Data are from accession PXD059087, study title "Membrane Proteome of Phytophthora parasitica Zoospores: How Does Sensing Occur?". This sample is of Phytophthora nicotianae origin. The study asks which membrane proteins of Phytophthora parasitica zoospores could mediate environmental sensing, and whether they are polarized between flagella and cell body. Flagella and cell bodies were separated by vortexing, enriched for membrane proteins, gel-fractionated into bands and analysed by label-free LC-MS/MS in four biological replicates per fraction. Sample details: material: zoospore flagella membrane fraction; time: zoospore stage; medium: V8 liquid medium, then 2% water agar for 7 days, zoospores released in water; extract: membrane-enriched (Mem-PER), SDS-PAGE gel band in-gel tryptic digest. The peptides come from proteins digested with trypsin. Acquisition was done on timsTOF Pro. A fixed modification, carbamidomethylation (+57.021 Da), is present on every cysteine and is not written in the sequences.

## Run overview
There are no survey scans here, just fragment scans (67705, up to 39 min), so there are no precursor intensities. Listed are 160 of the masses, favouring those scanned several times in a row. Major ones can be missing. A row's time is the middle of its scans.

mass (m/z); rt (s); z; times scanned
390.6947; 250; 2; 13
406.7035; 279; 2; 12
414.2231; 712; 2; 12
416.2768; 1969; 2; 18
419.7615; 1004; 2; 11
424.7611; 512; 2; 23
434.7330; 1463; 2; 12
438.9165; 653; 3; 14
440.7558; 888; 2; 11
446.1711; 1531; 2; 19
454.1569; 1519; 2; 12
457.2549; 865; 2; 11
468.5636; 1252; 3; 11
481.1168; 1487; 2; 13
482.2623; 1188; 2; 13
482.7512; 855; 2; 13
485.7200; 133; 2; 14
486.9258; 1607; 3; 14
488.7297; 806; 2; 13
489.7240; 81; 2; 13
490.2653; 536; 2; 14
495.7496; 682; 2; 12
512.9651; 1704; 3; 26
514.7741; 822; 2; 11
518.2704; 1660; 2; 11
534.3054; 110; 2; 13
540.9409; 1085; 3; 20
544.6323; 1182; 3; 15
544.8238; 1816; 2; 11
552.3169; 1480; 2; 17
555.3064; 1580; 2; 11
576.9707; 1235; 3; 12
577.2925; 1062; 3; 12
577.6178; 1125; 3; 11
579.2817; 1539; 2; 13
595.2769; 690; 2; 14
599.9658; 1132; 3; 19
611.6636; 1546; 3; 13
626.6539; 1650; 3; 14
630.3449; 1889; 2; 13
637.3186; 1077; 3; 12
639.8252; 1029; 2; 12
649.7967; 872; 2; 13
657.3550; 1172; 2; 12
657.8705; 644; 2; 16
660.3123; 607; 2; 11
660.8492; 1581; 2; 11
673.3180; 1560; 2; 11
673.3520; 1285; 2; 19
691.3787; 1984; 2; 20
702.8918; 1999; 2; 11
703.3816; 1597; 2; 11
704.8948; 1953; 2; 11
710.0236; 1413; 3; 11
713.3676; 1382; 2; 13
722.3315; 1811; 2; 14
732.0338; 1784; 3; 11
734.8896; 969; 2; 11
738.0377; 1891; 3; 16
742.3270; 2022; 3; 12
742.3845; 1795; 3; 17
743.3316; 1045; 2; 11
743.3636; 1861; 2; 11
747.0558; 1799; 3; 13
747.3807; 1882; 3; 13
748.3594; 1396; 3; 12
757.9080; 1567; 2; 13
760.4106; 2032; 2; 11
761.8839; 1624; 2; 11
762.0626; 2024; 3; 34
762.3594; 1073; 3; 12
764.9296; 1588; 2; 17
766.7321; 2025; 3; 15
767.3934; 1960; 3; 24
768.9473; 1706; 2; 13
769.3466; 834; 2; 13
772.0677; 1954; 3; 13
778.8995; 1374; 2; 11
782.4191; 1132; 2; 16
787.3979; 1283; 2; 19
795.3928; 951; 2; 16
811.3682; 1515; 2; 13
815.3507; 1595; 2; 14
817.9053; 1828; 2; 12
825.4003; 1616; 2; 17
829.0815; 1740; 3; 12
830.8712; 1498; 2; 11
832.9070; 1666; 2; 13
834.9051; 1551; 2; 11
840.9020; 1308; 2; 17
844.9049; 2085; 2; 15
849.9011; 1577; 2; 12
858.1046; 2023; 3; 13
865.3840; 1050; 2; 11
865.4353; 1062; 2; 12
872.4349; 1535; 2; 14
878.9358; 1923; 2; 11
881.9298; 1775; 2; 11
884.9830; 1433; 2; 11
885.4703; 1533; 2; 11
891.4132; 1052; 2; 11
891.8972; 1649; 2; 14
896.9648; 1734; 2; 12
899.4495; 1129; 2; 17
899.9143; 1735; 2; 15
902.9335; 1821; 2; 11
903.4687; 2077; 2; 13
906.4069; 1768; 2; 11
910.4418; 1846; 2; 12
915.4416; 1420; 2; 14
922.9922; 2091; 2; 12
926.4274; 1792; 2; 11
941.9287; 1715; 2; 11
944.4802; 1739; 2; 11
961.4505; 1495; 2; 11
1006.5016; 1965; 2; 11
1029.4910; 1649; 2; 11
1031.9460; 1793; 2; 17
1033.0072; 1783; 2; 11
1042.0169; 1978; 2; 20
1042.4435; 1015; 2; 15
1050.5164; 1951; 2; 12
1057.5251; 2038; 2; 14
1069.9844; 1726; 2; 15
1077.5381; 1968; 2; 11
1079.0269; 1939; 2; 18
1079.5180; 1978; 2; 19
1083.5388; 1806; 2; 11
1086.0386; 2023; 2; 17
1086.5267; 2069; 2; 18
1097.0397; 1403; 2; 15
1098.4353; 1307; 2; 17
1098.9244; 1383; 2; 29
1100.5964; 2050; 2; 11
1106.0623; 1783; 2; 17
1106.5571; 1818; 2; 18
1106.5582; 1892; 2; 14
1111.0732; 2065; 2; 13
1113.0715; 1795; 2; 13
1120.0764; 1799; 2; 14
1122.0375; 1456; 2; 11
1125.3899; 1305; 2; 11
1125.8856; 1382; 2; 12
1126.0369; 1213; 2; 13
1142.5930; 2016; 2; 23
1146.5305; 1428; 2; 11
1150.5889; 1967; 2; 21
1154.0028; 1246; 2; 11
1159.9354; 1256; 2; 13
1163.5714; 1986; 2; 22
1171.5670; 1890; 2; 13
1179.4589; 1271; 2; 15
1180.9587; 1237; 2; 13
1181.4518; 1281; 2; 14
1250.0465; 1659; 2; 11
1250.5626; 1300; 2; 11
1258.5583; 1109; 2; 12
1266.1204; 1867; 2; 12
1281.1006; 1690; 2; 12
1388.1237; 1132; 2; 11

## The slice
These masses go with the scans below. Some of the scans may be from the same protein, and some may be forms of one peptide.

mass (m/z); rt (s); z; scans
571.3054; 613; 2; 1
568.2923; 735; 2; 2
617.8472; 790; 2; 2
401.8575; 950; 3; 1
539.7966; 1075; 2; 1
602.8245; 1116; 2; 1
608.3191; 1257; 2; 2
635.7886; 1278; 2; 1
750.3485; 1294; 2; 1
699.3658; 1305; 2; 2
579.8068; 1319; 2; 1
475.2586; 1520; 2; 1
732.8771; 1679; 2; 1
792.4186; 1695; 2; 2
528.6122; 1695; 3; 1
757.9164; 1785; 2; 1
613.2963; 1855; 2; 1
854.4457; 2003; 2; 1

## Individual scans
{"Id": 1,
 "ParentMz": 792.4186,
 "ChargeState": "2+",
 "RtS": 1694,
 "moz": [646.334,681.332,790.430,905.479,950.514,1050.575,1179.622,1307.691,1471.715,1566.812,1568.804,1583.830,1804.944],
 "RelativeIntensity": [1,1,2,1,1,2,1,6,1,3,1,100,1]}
Peak identities: {"681.332": "b5", "790.430": "y6", "950.514": "b7", "1050.575": "y8", "1179.622": "y9", "1307.691": "y10", "1583.830": "precursor"}
First choice: LYQEFIRPFQDK
Confidence in the match: 0.90
Source protein: PCI domain-containing protein (L915_17579, W2G0Z6)

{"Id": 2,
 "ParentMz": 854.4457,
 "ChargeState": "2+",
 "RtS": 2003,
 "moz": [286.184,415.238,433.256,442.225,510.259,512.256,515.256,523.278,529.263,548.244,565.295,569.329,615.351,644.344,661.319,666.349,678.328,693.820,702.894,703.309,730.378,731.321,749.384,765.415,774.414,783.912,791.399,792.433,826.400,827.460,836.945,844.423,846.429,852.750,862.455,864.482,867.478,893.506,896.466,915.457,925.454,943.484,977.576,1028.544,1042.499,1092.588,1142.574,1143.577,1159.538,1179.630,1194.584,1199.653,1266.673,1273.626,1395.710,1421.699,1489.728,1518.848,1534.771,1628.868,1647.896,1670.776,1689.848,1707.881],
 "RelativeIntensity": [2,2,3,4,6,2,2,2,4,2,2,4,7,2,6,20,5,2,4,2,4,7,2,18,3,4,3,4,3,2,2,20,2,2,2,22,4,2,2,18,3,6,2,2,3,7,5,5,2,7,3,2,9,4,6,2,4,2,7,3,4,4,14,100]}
Peak identities: {"442.225": "b5", "510.259": "y4", "529.263": "b6", "666.349": "y6", "731.321": "b8", "765.415": "y7", "774.414": "y15-H2O^2+", "826.400": "b9-H2O", "864.482": "y8", "925.454": "b10-H2O", "943.484": "b10", "977.576": "y9", "1092.588": "y10", "1179.630": "y11", "1266.673": "y12", "1395.710": "y13", "1707.881": "precursor"}
First choice: AAGLESSDLVVGVDFTK
Confidence in the match: 0.99
Source protein: VWFA domain-containing protein (L914_07896, W2GZ85)
Likely interfering peptide: TALFMNLANDPTIER/2 at m/z 853.44, with y5 615.351, b6 678.328, y6 730.378, y7 844.423, b8 862.455, y8 915.457, y9 1028.544, y11 1273.626

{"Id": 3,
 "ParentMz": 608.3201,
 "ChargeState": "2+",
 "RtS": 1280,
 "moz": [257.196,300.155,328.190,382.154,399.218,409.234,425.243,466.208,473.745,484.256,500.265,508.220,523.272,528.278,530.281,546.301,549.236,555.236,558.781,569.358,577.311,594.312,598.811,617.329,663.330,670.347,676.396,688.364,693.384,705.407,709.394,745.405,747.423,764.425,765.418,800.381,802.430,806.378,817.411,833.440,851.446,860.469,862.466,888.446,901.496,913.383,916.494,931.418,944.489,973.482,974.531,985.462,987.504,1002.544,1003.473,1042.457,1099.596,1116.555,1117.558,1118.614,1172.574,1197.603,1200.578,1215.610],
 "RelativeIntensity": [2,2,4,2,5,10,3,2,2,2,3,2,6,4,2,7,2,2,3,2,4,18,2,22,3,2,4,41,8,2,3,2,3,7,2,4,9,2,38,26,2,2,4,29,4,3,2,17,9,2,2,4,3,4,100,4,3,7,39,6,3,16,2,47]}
Peak identities: {"300.155": "LDA internal", "328.190": "b3", "399.218": "b4", "528.278": "y4-H2O", "558.781": "y10^2+", "617.329": "y5", "670.347": "b7", "688.364": "y6", "800.381": "y7-NH3", "817.411": "y7", "888.446": "y8", "985.462": "y9-H2O", "1003.473": "y9", "1116.555": "y10"}
First choice: VLDAEAAELER
Confidence in the match: 0.99
Source protein: Coiled-coil domain-containing protein 39 (AM587_10002630, A0A0W8CZ82)

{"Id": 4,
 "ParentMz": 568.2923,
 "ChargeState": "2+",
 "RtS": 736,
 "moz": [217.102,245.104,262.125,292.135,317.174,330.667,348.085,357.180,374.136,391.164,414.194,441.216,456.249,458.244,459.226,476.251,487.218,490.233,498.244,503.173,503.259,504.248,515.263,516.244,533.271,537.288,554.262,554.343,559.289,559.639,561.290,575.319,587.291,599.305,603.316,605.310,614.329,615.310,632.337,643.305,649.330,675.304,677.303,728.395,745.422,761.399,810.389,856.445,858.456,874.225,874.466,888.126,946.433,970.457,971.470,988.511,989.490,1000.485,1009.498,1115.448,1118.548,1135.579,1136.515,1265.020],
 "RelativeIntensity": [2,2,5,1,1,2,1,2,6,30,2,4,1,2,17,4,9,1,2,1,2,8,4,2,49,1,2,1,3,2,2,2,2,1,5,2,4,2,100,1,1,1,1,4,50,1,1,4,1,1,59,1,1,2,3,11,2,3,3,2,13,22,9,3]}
Peak identities: {"357.180": "NEI internal", "374.136": "b3-NH3", "391.164": "b3", "456.249": "NEIV internal", "458.244": "y4-H2O", "459.226": "y4-NH3", "476.251": "y4", "487.218": "b4-NH3", "504.248": "b4", "515.263": "y5-H2O", "516.244": "y5-NH3", "533.271": "y5", "559.289": "precursor-H2O^2+", "575.319": "a5", "603.316": "b5", "614.329": "y6-H2O", "615.310": "y6-NH3", "632.337": "y6", "643.305": "b6-NH3", "728.395": "y7-NH3", "745.422": "y7", "874.466": "y8", "971.470": "b9-H2O", "988.511": "y9", "1135.579": "precursor"}
First choice: FNEIVGQNSK
Confidence in the match: 0.99
Source protein: PCI domain-containing protein (L915_17579, W2G0Z6)

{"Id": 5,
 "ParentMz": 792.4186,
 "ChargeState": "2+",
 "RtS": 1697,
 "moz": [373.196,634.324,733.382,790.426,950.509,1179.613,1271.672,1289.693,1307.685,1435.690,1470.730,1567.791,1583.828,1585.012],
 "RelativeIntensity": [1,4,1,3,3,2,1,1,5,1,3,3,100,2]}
The same precursor as scan 1 and at about the same time. Recurring here: scan 1's b7, y6, y9 and y10.
Peak identities: {"634.324": "y5", "790.426": "y6", "950.509": "b7", "1179.613": "y9", "1307.685": "y10", "1470.730": "y11", "1583.828": "precursor"}
First choice: LYQEFIRPFQDK
Confidence in the match: 0.90
Source protein: PCI domain-containing protein (L915_17579, W2G0Z6)

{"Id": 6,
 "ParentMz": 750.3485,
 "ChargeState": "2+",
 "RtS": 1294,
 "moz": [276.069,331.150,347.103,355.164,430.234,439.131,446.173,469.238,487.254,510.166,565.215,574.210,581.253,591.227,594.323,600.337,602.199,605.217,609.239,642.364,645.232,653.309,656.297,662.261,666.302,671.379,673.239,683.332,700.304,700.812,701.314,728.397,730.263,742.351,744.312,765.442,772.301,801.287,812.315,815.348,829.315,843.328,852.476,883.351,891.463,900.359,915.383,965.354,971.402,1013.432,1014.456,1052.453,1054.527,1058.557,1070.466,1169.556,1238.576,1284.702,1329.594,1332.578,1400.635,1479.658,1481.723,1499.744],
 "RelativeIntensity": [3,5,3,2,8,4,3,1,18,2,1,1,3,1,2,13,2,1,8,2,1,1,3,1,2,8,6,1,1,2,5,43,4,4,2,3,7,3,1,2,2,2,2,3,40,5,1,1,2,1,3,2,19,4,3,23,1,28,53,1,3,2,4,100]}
Peak identities: {"276.069": "CD internal", "331.150": "b3", "347.103": "ACD internal", "430.234": "y4", "439.131": "CDY internal", "446.173": "b4", "469.238": "y5-H2O", "487.254": "y5", "510.166": "ACDY internal", "591.227": "b5-H2O", "600.337": "y6", "602.199": "CDYY internal", "609.239": "b5", "656.297": "y12-H2O^2+", "671.379": "y7", "700.812": "y13^2+", "728.397": "y8", "744.312": "a6", "772.301": "b6", "829.315": "b7", "891.463": "y9", "900.359": "b8", "1013.432": "b9", "1052.453": "b10-H2O", "1054.527": "y10", "1070.466": "b10", "1169.556": "y11", "1238.576": "b12", "1329.594": "y12", "1400.635": "y13"}
First choice: VACDYYGALGPADK
Confidence in the match: 0.99
Source protein: PCI domain-containing protein (L915_17579, W2G0Z6)

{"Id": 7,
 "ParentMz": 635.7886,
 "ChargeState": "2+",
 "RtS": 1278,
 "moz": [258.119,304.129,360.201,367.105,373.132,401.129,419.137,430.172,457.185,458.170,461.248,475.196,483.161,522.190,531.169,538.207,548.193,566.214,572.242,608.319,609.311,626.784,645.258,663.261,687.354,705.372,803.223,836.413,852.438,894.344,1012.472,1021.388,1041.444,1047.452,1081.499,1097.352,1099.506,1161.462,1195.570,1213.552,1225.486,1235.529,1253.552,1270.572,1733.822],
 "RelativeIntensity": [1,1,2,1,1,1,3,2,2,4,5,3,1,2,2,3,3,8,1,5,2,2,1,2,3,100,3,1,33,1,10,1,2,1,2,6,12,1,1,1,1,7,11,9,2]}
Peak identities: {"360.201": "y3", "401.129": "b4-H2O", "419.137": "b4", "461.248": "y4", "548.193": "b5-H2O", "608.319": "y5", "626.784": "precursor-H2O^2+", "663.261": "b6", "705.372": "y6", "852.438": "y7", "894.344": "b8-NH3", "1012.472": "y8", "1081.499": "y9-H2O", "1099.506": "y9", "1213.552": "y10", "1270.572": "precursor"}
First choice: GNSCFPFTQGR
Confidence in the match: 0.99
Source protein: VWFA domain-containing protein (L914_07896, W2GZ85)

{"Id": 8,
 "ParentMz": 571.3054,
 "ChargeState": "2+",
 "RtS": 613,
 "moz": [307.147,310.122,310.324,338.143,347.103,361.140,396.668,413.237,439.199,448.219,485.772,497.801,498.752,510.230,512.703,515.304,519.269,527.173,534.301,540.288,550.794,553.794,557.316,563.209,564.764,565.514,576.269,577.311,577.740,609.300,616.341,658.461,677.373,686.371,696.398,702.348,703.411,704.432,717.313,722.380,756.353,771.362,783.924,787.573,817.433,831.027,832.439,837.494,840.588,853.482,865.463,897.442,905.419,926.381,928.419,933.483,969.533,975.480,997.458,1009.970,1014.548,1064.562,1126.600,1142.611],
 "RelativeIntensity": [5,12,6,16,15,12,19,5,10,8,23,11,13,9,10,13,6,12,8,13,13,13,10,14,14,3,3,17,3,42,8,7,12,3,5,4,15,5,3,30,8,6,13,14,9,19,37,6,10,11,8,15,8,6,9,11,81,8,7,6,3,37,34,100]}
Peak identities: {"307.147": "y2", "413.237": "EAVL internal", "439.199": "b4", "510.230": "b5", "515.304": "y4-H2O", "609.300": "b6", "703.411": "y6", "722.380": "b7", "969.533": "y8"}
First choice: TAHEAVLLCK
Confidence in the match: 0.99
Source protein: PCI domain-containing protein (L915_17579, W2G0Z6)

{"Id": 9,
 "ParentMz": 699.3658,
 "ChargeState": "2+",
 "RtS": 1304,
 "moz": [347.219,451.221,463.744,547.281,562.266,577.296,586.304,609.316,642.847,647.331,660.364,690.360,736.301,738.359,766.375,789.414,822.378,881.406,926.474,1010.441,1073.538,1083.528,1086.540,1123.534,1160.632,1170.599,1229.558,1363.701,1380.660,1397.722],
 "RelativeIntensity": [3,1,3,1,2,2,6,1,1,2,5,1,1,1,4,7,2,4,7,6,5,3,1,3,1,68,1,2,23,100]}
Peak identities: {"463.744": "y8^2+", "547.281": "y5", "577.296": "y10-NH3^2+", "609.316": "b5", "660.364": "y6", "690.360": "precursor-H2O^2+", "738.359": "b6", "789.414": "y7", "926.474": "y8", "1073.538": "y9", "1170.599": "y10", "1397.722": "precursor"}
First choice: NIPFHEIAEATR
Confidence in the match: 0.99
Source protein: PCI domain-containing protein (L915_17579, W2G0Z6)

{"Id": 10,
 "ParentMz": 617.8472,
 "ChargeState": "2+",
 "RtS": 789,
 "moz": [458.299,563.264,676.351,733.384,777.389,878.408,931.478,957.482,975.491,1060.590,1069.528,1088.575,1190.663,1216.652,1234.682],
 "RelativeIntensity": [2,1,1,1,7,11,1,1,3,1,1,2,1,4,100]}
Peak identities: {"458.299": "y4", "563.264": "b4", "676.351": "b5", "777.389": "b6", "957.482": "b8-H2O", "975.491": "b8", "1088.575": "b9", "1234.682": "precursor"}
First choice: RYNEITPTLK
Confidence in the match: 0.90
Source protein: VWFA domain-containing protein (L914_07896, W2GZ85)

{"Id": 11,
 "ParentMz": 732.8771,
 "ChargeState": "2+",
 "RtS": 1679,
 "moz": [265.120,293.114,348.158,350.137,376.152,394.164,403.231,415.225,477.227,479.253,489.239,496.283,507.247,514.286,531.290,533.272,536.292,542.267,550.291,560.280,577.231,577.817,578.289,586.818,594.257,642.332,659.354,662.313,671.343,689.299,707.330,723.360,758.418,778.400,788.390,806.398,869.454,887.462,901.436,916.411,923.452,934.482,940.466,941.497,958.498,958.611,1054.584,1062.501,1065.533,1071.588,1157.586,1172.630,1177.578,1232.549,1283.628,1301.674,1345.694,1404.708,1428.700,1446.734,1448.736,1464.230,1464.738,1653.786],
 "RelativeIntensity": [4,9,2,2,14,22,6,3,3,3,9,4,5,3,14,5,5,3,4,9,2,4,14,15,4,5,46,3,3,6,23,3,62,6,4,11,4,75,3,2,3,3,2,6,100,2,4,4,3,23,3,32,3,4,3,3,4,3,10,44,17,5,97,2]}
Peak identities: {"265.120": "a2", "293.114": "b2", "376.152": "b3-H2O", "394.164": "b3", "403.231": "y3", "479.253": "a4", "489.239": "b4-H2O", "507.247": "b4", "531.290": "y4", "536.292": "y9^2+", "550.291": "a5", "577.817": "y10-H2O^2+", "578.289": "b5", "586.818": "y10^2+", "659.354": "y5", "707.330": "b6", "758.418": "y6", "778.400": "a7", "788.390": "b7-H2O", "806.398": "b7", "869.454": "y7-H2O", "887.462": "y7", "958.498": "y8", "1071.588": "y9", "1172.630": "y10", "1301.674": "y11", "1464.738": "precursor"}
First choice: YETLAEVQQDLR
Confidence in the match: 0.99
Source protein: a variant or close relative of VWFA domain-containing protein (L914_07896, W2GZ85)

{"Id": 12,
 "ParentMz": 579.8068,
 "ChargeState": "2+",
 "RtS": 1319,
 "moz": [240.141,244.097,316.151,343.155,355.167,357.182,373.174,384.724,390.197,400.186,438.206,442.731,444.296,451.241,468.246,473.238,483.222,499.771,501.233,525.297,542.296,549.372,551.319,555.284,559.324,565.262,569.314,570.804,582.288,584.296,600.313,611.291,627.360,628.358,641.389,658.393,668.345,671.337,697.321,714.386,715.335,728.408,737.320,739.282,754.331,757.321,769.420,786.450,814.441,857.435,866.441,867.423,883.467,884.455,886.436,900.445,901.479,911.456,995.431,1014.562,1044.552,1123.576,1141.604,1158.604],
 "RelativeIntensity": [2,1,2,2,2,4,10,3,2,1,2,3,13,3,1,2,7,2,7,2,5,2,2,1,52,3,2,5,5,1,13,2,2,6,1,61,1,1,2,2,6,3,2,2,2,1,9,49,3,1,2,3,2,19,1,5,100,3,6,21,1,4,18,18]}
Peak identities: {"316.151": "SID internal", "355.167": "b4-H2O", "357.182": "IDQ internal", "373.174": "b4", "384.724": "y7-H2O^2+", "400.186": "QVDG internal", "442.731": "y8-NH3^2+", "444.296": "y4", "451.241": "y8^2+", "473.238": "a5", "483.222": "b5-H2O", "501.233": "b5", "542.296": "y5-NH3", "559.324": "y5", "570.804": "precursor-H2O^2+", "582.288": "b6-H2O", "658.393": "y6", "697.321": "b7-H2O", "715.335": "b7", "769.420": "y7-NH3", "786.450": "y7", "867.423": "b9-H2O", "883.467": "y8-H2O", "884.455": "y8-NH3", "901.479": "y8", "1014.562": "y9"}
First choice: GSIDQVDGIVR
Confidence in the match: 0.99
Source protein: PCI domain-containing protein (L915_17579, W2G0Z6)

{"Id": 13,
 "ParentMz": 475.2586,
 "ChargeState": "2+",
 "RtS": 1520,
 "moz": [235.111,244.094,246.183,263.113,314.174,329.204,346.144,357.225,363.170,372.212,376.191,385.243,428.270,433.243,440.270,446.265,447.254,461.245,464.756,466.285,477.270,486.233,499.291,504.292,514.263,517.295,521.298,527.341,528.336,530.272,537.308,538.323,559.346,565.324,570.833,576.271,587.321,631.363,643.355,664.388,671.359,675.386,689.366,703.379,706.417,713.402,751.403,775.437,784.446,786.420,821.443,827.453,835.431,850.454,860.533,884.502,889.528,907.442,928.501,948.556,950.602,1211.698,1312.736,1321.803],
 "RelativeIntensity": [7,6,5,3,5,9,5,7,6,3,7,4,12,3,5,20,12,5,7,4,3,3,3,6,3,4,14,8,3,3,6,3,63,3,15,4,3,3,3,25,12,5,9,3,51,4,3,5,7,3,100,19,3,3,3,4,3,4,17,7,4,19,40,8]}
Peak identities: {"244.094": "b3", "246.183": "y2", "314.174": "LAE internal", "376.191": "DFL internal", "446.265": "y4", "461.245": "FLAE internal", "486.233": "b5-H2O", "559.346": "y5", "706.417": "y6", "821.443": "y7"}
First choice: GADFLAEVK
Confidence in the match: 0.85
Source protein: PCI domain-containing protein (L915_17579, W2G0Z6)

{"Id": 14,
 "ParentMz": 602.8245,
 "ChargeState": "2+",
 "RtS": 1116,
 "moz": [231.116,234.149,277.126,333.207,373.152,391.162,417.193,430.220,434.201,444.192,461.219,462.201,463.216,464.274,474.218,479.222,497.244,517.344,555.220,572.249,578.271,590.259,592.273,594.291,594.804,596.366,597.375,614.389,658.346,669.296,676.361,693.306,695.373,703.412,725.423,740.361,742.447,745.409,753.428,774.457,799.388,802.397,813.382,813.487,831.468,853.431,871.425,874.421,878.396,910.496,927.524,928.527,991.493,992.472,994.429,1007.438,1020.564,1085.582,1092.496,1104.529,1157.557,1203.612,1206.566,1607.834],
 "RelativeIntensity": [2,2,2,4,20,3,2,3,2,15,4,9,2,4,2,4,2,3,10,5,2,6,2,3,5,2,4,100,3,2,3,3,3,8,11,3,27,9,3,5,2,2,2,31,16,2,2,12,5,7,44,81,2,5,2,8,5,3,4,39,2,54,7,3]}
Peak identities: {"234.149": "y2", "333.207": "y3", "373.152": "b3-H2O", "391.162": "b3", "444.192": "b4-H2O", "461.219": "FNAQ internal", "462.201": "b4", "464.274": "y9^2+", "517.344": "y5", "572.249": "b5-H2O", "590.259": "b5", "596.366": "y6-H2O", "597.375": "y6-H2O 13C", "614.389": "y6", "669.296": "b6-H2O", "725.423": "y7-NH3", "742.447": "y7", "813.487": "y8", "853.431": "b8-H2O", "871.425": "b8", "910.496": "y9-NH3", "927.524": "y9", "928.527": "y9 13C"}
First choice: EFNAQPALVSK isolated at M+1
Confidence in the match: 0.99
Source protein: PCI domain-containing protein (L915_17579, W2G0Z6)

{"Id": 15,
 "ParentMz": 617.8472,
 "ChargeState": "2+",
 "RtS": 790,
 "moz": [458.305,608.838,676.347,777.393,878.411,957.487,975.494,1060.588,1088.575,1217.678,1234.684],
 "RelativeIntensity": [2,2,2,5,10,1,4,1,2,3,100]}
The same precursor as scan 10 and at about the same time. The peaks in common include scan 10's b5, b6, b8, b9 and y4.
Peak identities: {"458.305": "y4", "608.838": "precursor-H2O^2+", "676.347": "b5", "777.393": "b6", "957.487": "b8-H2O", "975.494": "b8", "1060.588": "y9-H2O", "1088.575": "b9", "1234.684": "precursor"}
First choice: RYNEITPTLK
Confidence in the match: 0.90
Source protein: VWFA domain-containing protein (L914_07896, W2GZ85)

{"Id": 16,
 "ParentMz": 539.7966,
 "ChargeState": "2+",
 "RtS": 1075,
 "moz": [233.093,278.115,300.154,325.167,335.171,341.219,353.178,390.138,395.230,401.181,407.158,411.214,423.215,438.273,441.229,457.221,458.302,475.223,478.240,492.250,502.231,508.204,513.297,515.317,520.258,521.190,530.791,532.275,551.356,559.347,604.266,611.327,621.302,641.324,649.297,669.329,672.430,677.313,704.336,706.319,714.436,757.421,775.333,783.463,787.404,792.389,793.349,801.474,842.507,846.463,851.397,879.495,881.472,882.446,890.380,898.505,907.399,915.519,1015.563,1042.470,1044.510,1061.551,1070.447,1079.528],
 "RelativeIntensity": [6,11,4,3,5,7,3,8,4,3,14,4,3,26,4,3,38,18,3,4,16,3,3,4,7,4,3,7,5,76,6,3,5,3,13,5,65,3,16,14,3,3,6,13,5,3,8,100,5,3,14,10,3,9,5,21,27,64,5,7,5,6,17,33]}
Peak identities: {"278.115": "b2", "300.154": "TPT internal", "407.158": "b3", "458.302": "y4", "502.231": "b4-H2O", "530.791": "precursor-H2O^2+", "559.347": "y5", "604.266": "b5-NH3", "672.430": "y6", "783.463": "y7-H2O", "801.474": "y7", "915.519": "y8"}
First choice: YNEITPTLK
Confidence in the match: 0.99
Source protein: VWFA domain-containing protein (L914_07896, W2GZ85)

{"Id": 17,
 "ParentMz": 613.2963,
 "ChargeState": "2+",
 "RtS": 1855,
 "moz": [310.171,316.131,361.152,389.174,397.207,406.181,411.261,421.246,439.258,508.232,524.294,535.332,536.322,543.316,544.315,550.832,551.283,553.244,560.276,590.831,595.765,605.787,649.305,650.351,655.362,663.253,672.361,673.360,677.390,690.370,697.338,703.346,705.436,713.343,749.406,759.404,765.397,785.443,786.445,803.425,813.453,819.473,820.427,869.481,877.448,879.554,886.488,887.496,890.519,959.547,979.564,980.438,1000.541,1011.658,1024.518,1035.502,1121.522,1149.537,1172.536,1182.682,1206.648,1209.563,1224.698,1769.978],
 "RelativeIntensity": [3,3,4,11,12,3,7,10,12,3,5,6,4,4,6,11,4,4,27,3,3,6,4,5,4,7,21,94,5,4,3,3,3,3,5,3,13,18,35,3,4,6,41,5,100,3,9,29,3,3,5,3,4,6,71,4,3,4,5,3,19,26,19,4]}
Peak identities: {"310.171": "y2", "397.207": "y3", "553.244": "b5", "560.276": "y4", "649.305": "b6-NH3", "673.360": "y5", "820.427": "y6", "877.448": "y7", "1024.518": "y8", "1121.522": "y9-NH3"}
First choice: SNFGFLYSYK
Confidence in the match: 0.99
Source protein: Golgi apparatus membrane protein TVP15 (AM587_10002258, W2KXS2)

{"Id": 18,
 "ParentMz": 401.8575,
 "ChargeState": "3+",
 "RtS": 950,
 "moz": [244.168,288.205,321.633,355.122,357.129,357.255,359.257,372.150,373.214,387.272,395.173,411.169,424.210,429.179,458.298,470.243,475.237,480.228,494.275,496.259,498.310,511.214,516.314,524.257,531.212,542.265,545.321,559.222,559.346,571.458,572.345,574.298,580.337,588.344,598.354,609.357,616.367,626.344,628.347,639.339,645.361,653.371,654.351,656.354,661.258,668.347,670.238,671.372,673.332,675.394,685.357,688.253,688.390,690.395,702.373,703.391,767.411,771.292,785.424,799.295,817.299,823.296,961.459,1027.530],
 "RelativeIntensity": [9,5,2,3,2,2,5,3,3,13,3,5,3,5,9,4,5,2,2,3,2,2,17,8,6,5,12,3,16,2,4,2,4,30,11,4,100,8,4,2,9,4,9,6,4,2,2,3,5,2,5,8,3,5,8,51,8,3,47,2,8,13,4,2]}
Peak identities: {"288.205": "y2", "355.122": "b3", "387.272": "y3", "498.310": "y4-H2O", "516.314": "y4", "559.222": "b5", "645.361": "y5", "670.238": "b6-H2O", "688.253": "b6", "799.295": "b7-H2O", "817.299": "b7"}
First choice: GCHGFEEVLR
Confidence in the match: 0.90
Source protein: VWFA domain-containing protein (L914_07896, W2GZ85)

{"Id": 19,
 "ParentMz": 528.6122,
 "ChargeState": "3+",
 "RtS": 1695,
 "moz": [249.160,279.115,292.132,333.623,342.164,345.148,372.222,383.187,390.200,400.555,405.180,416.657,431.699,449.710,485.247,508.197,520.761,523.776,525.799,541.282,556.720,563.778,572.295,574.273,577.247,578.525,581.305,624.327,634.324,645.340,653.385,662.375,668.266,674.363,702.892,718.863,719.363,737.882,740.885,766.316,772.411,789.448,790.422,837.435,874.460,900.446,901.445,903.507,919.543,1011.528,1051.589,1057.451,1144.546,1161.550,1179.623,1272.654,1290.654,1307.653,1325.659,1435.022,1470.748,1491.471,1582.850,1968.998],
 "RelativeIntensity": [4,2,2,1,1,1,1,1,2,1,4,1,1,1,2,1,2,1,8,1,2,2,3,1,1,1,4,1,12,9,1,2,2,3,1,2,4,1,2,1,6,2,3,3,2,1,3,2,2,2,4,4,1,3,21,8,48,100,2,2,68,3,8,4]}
Same neutral mass as scan 5, at another charge and at about the same time. Recurring here: that scan's y5, y6, y9 and y11.
Peak identities: {"249.160": "a2", "292.132": "YQ internal", "390.200": "y3", "405.180": "QEF internal", "525.799": "y8^2+", "581.305": "y9-H2O^2+", "634.324": "y5", "645.340": "y10-H2O^2+", "719.363": "b11^2+", "772.411": "y6-H2O", "790.422": "y6", "903.507": "y7", "1179.623": "y9", "1290.654": "y10-NH3", "1470.748": "y11"}
First choice: LYQEFIRPFQDK
Confidence in the match: 0.99
Source protein: PCI domain-containing protein (L915_17579, W2G0Z6)

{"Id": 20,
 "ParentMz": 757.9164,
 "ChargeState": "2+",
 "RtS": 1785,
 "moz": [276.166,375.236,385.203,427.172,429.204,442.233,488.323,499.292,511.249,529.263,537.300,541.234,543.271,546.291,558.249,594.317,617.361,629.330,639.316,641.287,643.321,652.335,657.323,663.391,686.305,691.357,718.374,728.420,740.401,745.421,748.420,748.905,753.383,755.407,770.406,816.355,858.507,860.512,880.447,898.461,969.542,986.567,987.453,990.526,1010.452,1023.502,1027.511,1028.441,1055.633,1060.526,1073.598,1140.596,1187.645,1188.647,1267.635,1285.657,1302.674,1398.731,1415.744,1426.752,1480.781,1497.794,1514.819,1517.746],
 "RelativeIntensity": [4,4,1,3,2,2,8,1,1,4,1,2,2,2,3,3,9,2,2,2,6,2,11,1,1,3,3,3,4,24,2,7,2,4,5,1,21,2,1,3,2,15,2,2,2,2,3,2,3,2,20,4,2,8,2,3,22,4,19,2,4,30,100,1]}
Peak identities: {"276.166": "y2", "375.236": "y3", "442.233": "b4", "488.323": "y4", "511.249": "b5-H2O", "529.263": "b5", "537.300": "y9^2+", "594.317": "y10^2+", "617.361": "y5", "629.330": "a6", "639.316": "b6-H2O", "643.321": "y11-NH3^2+", "657.323": "b6", "745.421": "y6", "748.905": "precursor-H2O^2+", "753.383": "b7-NH3", "770.406": "b7", "858.507": "y7", "880.447": "b8-H2O", "898.461": "b8", "969.542": "y8-NH3", "986.567": "y8", "1027.511": "b9", "1073.598": "y9", "1140.596": "b10", "1187.645": "y10", "1285.657": "y11-NH3", "1302.674": "y11", "1398.731": "y12-NH3", "1415.744": "y12", "1514.819": "precursor"}
First choice: VLDNSQLQELVTR
Confidence in the match: 0.99
Source protein: PCI domain-containing protein (L915_17579, W2G0Z6)

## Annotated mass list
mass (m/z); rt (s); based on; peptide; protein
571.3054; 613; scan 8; TAHEAVLLCK; PCI domain-containing protein (W2G0Z6)
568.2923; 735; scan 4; FNEIVGQNSK; PCI domain-containing protein (W2G0Z6)
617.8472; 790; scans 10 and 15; RYNEITPTLK; VWFA domain-containing protein (W2GZ85)
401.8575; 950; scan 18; GCHGFEEVLR; VWFA domain-containing protein (W2GZ85)
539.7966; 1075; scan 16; YNEITPTLK; VWFA domain-containing protein (W2GZ85)
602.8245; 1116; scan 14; EFNAQPALVSK isolated at M+1; PCI domain-containing protein (W2G0Z6)
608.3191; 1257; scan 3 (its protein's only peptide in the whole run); VLDAEAAELER; Coiled-coil domain-containing protein 39 (A0A0W8CZ82) (rests on one peptide)
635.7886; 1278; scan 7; GNSCFPFTQGR; VWFA domain-containing protein (W2GZ85)
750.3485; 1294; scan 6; VACDYYGALGPADK; PCI domain-containing protein (W2G0Z6)
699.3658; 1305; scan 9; NIPFHEIAEATR; PCI domain-containing protein (W2G0Z6)
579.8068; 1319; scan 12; GSIDQVDGIVR; PCI domain-containing protein (W2G0Z6)
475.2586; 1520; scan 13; GADFLAEVK; PCI domain-containing protein (W2G0Z6)
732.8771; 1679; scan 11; YETLAEVQQDLR; a variant or close relative of VWFA domain-containing protein (W2GZ85)
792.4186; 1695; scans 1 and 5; LYQEFIRPFQDK; PCI domain-containing protein (W2G0Z6)
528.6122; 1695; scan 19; LYQEFIRPFQDK; PCI domain-containing protein (W2G0Z6)
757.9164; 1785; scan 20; VLDNSQLQELVTR; PCI domain-containing protein (W2G0Z6)
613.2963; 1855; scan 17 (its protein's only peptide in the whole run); SNFGFLYSYK; Golgi apparatus membrane protein TVP15 (W2KXS2) (rests on one peptide)
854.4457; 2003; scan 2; AAGLESSDLVVGVDFTK; VWFA domain-containing protein (W2GZ85)

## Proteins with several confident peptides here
- Scans 1, 4, 5, 6, 8, 9, 12, 13, 14, 19 and 20: 9 peptides of PCI domain-containing protein (L915_17579, W2G0Z6). These scans cover residues 57-68, 106-115, 126-134, 161-174, 251-271, 297-308, 329-339 and 347-359 of its 383 residues.
- Scans 2, 7, 10, 11, 15, 16 and 18: 6 peptides of VWFA domain-containing protein (L914_07896, W2GZ85) or of its close relatives.